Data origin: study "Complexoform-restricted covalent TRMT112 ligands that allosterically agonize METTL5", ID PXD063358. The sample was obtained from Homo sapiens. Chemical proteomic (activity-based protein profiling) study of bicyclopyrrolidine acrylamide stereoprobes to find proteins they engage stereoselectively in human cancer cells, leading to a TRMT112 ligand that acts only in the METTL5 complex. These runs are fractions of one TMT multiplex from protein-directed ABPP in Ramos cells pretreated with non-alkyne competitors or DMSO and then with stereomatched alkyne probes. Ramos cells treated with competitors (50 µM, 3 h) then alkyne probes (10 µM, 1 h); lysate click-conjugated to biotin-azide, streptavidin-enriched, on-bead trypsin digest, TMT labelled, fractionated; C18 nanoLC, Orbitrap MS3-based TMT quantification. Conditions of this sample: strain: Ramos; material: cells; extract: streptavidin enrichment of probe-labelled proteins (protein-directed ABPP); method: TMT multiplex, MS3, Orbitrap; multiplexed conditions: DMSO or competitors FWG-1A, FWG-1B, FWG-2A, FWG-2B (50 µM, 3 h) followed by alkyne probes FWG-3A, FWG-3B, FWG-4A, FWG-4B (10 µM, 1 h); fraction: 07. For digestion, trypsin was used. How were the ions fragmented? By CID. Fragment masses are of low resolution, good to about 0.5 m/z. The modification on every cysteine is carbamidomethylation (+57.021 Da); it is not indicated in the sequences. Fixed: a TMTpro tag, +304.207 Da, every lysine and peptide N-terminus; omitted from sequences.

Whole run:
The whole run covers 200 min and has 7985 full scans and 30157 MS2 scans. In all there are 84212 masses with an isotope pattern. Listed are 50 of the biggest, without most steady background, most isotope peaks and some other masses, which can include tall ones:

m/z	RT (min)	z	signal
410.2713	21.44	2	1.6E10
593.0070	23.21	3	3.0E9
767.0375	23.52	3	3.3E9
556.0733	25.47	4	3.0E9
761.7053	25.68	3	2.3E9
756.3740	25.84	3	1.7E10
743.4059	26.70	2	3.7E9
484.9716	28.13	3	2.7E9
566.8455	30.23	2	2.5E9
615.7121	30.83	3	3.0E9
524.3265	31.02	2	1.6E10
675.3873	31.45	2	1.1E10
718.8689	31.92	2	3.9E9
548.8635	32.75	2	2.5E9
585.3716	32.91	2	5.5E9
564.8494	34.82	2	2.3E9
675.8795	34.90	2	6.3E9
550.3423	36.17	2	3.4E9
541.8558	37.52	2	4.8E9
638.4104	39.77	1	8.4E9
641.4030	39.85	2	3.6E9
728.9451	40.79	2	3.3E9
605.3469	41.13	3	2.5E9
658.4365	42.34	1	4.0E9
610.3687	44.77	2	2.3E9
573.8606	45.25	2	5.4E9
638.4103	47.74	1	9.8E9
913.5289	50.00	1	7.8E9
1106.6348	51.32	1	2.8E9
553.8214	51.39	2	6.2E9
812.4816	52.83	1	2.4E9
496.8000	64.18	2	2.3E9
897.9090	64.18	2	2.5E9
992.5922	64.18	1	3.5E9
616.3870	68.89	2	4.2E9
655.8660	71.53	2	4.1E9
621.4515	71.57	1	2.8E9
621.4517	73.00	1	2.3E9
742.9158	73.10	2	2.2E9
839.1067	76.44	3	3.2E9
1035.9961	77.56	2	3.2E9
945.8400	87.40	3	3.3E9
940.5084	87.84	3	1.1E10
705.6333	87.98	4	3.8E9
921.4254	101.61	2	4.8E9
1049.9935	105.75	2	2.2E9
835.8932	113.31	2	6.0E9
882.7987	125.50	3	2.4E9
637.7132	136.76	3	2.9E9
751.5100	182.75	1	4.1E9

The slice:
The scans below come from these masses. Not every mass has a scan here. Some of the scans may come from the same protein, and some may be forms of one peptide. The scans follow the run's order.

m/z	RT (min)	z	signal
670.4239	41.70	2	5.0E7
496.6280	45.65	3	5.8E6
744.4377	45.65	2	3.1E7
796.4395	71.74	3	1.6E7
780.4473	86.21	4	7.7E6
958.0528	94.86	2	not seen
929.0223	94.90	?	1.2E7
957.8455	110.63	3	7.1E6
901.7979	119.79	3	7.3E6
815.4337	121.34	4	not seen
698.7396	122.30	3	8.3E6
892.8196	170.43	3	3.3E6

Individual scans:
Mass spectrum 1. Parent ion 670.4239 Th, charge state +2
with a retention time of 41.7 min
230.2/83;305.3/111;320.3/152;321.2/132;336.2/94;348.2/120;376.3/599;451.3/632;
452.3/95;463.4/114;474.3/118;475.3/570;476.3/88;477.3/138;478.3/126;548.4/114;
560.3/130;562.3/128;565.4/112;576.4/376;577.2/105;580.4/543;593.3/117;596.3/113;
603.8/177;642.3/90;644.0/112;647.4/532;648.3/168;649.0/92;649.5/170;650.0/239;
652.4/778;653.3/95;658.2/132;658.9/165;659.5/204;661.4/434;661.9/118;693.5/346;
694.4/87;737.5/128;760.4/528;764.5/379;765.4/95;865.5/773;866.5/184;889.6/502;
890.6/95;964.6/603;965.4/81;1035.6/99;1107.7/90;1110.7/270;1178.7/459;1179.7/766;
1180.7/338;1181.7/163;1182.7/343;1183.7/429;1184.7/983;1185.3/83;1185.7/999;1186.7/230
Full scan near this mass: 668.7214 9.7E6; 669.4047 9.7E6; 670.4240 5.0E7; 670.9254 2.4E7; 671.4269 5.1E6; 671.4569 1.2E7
Peaks accounted for:
451.3,y1
580.4,y2
693.5,y3
764.5,y4
865.5,y5
964.6,y6
376.3,b1
475.3,b2
576.4,b3
647.4,b4
760.4,b5
889.6,b6
562.3,y2-18
348.2,a1
548.4,a3
661.4,precursor-18^2+
452.3,y1 isotope
476.3,b2 isotope
577.2,b3 isotope
648.3,b4 isotope
694.4,y3 isotope
765.4,y4 isotope
866.5,y5 isotope
890.6,b6 isotope
Best candidate: AVTAIEK [firm, 99%]

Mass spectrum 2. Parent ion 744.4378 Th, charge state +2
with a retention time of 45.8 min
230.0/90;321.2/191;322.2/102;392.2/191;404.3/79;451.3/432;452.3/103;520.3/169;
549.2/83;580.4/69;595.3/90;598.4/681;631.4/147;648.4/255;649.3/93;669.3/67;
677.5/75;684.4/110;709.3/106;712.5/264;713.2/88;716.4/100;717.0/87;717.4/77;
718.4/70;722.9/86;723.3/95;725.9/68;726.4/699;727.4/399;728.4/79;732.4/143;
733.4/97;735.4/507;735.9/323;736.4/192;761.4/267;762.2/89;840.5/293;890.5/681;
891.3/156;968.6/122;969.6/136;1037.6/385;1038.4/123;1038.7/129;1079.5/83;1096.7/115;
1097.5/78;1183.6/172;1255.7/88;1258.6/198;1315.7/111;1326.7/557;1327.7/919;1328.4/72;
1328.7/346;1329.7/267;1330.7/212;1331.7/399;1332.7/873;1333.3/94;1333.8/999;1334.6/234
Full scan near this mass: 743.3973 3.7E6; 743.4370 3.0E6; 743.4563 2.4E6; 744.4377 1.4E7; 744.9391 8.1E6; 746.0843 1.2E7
Peaks accounted for:
451.3,y1
598.4,y2
840.5,y4
968.6,y5
1096.7,y6
392.2,b1
520.3,b2
648.4,b3
761.4,b4
890.5,b5
1037.6,b6
580.4,y2-18
631.4,b3-17
735.4,precursor-18^2+
452.3,y1 isotope
649.3,b3 isotope
762.2,b4 isotope
1038.4,b6 isotope
1097.5,y6 isotope
Best candidate: SQQLEFK [firm, 99%]

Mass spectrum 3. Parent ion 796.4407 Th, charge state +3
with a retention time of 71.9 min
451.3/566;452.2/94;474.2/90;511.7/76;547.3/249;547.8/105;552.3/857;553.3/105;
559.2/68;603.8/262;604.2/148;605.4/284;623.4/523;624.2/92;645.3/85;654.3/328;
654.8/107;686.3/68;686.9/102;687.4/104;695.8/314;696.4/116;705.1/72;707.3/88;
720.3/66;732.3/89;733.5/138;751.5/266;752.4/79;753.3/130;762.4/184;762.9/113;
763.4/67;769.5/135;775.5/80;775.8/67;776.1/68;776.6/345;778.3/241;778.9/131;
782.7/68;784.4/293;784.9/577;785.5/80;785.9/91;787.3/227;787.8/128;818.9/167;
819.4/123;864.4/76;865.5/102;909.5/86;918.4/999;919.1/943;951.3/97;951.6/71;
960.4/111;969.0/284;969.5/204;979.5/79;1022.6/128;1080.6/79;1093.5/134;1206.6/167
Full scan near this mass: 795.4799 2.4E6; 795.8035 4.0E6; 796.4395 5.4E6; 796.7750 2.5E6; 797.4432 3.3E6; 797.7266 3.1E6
Peaks accounted for:
451.3,y1
552.3,y2
623.4,y3
751.5,y4
864.4,y5
979.5,y6
1080.6,y7
762.4,b5
909.5,b6
1022.6,b7
1093.5,b8
547.8,b8^2+
1206.6,b9
603.8,b9^2+
654.3,b10^2+
705.1,b11^2+
762.9,b12^2+
818.9,b13^2+
918.4,b15^2+
605.4,y3-18
645.3,b10-18^2+
695.8,b11-18^2+
969.0,b16^2+ or y15-18^2+
452.2,y1 isotope
553.3,y2 isotope
624.2,y3 isotope
752.4,y4 isotope
Best candidate: AGNQSM[Oxidation]IALTTDLQATK [firm, 99%]

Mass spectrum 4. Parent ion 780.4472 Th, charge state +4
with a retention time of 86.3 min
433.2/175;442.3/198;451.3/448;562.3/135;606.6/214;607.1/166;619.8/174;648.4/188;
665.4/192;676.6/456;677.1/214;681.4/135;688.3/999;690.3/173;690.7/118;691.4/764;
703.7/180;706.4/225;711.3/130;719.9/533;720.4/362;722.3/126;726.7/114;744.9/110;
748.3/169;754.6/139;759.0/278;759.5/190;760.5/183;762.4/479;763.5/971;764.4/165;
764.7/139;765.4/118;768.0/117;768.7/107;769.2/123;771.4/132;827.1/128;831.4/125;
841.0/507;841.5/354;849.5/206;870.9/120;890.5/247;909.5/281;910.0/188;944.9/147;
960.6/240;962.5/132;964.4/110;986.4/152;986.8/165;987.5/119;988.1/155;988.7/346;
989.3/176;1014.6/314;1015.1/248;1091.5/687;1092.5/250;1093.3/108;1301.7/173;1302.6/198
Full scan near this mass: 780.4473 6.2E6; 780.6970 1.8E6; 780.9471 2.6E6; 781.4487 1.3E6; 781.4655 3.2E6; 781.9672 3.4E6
Peaks accounted for:
451.3,y1
442.3,y2^2+
909.5,y10^2+
1014.6,y12^2+
748.3,b3
849.5,b4
962.5,b5
1091.5,b6
1301.7,b8
831.4,b4-18
433.2,b1 or y1-18
719.9,b9^2+ or y13^3+
841.0,y9^2+ or b11^2+
1092.5,b6 isotope
Best candidate: QWETLEPLHLEAENQIKK [firm, 99%]

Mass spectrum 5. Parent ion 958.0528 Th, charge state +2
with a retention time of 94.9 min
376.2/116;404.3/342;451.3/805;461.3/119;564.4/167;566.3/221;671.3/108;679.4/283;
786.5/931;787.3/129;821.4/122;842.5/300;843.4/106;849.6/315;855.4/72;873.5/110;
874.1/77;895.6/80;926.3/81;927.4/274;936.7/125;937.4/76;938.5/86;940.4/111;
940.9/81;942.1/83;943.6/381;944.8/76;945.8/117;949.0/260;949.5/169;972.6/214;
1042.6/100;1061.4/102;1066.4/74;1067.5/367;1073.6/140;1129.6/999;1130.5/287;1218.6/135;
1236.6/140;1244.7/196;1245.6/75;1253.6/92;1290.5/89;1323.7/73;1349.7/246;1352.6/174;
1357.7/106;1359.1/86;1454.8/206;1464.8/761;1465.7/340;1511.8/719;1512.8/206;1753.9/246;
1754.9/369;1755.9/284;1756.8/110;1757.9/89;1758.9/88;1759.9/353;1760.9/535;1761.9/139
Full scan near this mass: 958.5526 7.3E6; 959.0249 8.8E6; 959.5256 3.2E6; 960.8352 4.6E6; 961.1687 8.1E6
Peaks accounted for:
451.3,y1
566.3,y2
679.4,y3
842.5,y4
943.6,y5
1042.6,y6
1129.6,y7
1244.7,y8
1357.7,y9
1454.8,y10
1511.8,y11
404.3,b1
461.3,b2
786.5,b5
873.5,b6
972.6,b7
1073.6,b8
1236.6,b9
1349.7,b10
1464.8,b11
855.4,b6-18
1218.6,b9-18
376.2,a1
949.0,precursor-18^2+
787.3,b5 isotope
843.4,y4 isotope
944.8,y5 isotope
1130.5,y7 isotope
1245.6,y8 isotope
1465.7,b11 isotope
1512.8,y11 isotope
Best candidate: VGPLDSVTYLDK [firm, 99%]

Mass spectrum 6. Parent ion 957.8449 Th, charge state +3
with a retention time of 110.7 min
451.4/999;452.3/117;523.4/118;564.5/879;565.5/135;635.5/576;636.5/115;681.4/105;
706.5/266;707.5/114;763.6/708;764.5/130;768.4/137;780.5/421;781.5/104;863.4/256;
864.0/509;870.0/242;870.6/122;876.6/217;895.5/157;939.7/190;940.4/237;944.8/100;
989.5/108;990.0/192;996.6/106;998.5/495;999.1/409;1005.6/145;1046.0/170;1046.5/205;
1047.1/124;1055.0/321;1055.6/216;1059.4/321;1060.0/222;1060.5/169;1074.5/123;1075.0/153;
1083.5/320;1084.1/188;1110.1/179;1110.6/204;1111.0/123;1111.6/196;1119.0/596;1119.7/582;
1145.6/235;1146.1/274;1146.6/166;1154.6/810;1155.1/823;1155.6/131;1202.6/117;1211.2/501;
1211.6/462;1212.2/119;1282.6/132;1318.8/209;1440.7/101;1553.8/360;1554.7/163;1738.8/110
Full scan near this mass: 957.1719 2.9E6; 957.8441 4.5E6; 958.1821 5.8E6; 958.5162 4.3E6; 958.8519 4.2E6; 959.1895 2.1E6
Peaks accounted for:
451.4,y1
564.5,y2
635.5,y3
706.5,y4
763.6,y5
876.6,y6
1005.6,y7
1318.8,y10
523.4,b2
681.4,b4
780.5,b5
895.5,b6
996.6,b7
1282.6,b10
1440.7,b12
1553.8,b13
1738.8,b15
870.0,b15^2+
998.5,b17^2+
1055.0,b18^2+
1083.5,b19^2+
1119.0,b20^2+
1154.6,b21^2+
1211.2,b22^2+
768.4,b13-18^2+
1110.1,b20-18^2+
989.5,b17-18^2+ or y17^2+
452.3,y1 isotope
565.5,y2 isotope
636.5,y3 isotope
707.5,y4 isotope
764.5,y5 isotope
781.5,b5 isotope
1554.7,b13 isotope
Best candidate: AFSAVDTDGNGTINAQELGAALK [firm, 99%]

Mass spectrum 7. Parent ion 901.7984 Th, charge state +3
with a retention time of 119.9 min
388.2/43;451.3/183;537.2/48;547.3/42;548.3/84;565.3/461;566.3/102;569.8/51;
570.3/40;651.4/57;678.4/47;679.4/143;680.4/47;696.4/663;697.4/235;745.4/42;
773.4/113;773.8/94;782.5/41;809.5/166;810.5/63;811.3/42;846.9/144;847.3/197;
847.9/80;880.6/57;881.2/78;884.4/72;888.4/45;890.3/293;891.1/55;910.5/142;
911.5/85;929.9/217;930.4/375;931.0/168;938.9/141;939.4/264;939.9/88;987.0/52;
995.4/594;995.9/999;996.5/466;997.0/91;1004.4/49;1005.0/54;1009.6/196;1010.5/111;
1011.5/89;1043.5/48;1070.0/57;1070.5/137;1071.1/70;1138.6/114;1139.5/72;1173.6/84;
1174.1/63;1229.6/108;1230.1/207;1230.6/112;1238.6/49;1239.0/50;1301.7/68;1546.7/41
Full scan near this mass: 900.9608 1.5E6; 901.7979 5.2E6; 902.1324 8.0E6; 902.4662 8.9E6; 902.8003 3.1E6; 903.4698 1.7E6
Peaks accounted for:
451.3,y1
565.3,y2
696.4,y3
809.5,y4
1009.6,b6
1138.6,b7
1301.7,b8
651.4,b8^2+
773.4,b10^2+
846.9,b11^2+
1004.4,b14^2+
1070.5,b15^2+
547.3,y2-18
548.3,y2-17
678.4,y3-18
679.4,y3-17
995.9,b14-18^2+
910.5,y5 or b5
939.4,b13-18^2+ or b13-17^2+
566.3,y2 isotope
680.4,y3-17 isotope
697.4,y3 isotope
810.5,y4 isotope
1010.5,b6 isotope
1139.5,b7 isotope
Best candidate: YSQQVVEYDEFTTLMNK [firm, 99%]

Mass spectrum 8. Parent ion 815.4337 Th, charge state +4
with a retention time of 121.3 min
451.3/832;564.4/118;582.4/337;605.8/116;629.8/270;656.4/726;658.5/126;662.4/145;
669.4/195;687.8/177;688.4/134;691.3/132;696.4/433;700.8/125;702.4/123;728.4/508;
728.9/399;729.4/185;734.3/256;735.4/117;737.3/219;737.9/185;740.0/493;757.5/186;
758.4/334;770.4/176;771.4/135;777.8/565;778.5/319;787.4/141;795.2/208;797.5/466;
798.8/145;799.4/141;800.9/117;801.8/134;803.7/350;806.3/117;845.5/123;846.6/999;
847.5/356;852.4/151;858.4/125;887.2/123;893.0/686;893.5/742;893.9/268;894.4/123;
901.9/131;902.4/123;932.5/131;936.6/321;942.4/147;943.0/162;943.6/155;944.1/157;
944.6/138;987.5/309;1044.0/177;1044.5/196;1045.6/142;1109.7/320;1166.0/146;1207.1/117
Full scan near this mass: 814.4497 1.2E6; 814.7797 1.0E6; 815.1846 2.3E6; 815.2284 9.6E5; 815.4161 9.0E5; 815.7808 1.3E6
Peaks accounted for:
451.3,y1
582.4,y2
669.4,y3
770.4,y4
893.0,y13^2+
942.4,y14^2+
846.6,b5
943.6,b6
737.3,b12^2+
852.4,b14^2+
901.9,b15^2+
564.4,y2-18
728.4,b12-18^2+ or y10^2+
847.5,b5 isotope
Best candidate: SIQNVPESSGAVETVPAFQEITSMK with an M+1 precursor [good, 85%]

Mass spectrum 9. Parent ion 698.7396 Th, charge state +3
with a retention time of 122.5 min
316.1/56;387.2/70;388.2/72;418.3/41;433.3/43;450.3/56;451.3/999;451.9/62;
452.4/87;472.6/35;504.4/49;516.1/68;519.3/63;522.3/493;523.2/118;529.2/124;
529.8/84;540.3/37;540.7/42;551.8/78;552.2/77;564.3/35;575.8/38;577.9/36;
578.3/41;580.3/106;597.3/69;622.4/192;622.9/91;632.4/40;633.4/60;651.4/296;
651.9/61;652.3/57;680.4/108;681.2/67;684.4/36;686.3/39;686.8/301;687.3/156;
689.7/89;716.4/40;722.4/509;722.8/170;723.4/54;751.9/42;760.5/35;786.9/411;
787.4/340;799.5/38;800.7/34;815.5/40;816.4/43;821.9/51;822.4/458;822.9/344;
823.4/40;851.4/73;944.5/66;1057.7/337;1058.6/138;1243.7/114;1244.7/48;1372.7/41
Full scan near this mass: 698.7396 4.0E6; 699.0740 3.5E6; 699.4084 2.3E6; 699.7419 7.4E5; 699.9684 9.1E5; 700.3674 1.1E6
Peaks accounted for:
451.3,y1
522.3,y2
651.4,y3
722.4,y4
851.4,y5
519.3,y6^2+
575.8,y7^2+
689.7,y9^2+
418.3,b1
716.4,b4
815.5,b5
944.5,b6
1057.7,b7
529.2,b7^2+
1243.7,b8
622.4,b8^2+
1372.7,b9
686.8,b9^2+
722.8,b10^2+
786.9,b11^2+
822.4,b12^2+
433.3,y1-18
504.4,y2-18
633.4,y3-18
523.2,y2 isotope
1058.6,b7 isotope
1244.7,b8 isotope
Best candidate: LIGQVEIWEAEAK [firm, 99%]

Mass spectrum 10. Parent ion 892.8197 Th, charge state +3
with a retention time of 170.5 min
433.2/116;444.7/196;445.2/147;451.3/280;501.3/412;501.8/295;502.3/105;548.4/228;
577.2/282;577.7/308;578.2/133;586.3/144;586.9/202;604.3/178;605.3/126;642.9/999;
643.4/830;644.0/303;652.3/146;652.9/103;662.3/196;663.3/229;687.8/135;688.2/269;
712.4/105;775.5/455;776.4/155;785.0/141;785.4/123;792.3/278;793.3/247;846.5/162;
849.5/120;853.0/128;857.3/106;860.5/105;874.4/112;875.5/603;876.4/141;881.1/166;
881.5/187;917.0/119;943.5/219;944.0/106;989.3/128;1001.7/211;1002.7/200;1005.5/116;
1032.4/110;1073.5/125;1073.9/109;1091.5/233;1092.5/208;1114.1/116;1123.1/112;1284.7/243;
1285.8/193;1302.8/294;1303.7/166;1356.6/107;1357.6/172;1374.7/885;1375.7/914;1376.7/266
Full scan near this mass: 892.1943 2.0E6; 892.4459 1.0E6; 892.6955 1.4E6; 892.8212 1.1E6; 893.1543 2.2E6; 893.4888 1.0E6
Peaks accounted for:
433.2,y3
663.3,y5
792.3,y6
1091.5,y9
1374.7,y12
662.3,b3
775.5,b4
1001.7,b6
501.3,b6^2+
1302.8,b9
1073.5,y9-18
1357.6,y12-17
776.4,b4 isotope
1303.7,b9 isotope
1375.7,y12 isotope
Best candidate: DLEILISTLPSVSLVEETEER [good, 90%]

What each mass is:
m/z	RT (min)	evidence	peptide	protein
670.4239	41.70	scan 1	AVTAIEK	SYNE2
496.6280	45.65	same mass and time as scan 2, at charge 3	SQQLEFK	SYNE2
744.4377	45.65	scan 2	SQQLEFK	SYNE2
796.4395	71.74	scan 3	AGNQSM[Oxidation]IALTTDLQATK	SYNE2
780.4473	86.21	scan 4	QWETLEPLHLEAENQIKK	SYNE2
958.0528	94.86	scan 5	VGPLDSVTYLDK	SYNE2
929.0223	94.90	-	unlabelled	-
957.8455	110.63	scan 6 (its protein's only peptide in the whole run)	AFSAVDTDGNGTINAQELGAALK	CALML5, a contaminant (rests on one peptide)
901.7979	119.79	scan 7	YSQQVVEYDEFTTLMNK	SYNE2
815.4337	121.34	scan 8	SIQNVPESSGAVETVPAFQEITSMK with an M+1 precursor	SYNE2
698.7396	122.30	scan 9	LIGQVEIWEAEAK	SYNE2
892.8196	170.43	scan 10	DLEILISTLPSVSLVEETEER	SYNE2

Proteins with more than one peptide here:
- Scans 1, 2, 3, 4, 5, 7, 8, 9 and 10: 9 peptides of Nesprin-2 (SYNE2, Q8WXH0). These scans cover residues 742-754, 2548-2559, 2618-2634, 2660-2676, 2712-2729, 2826-2832, 3208-3214, 3537-3561 and 4853-4873 of its 6885 residues.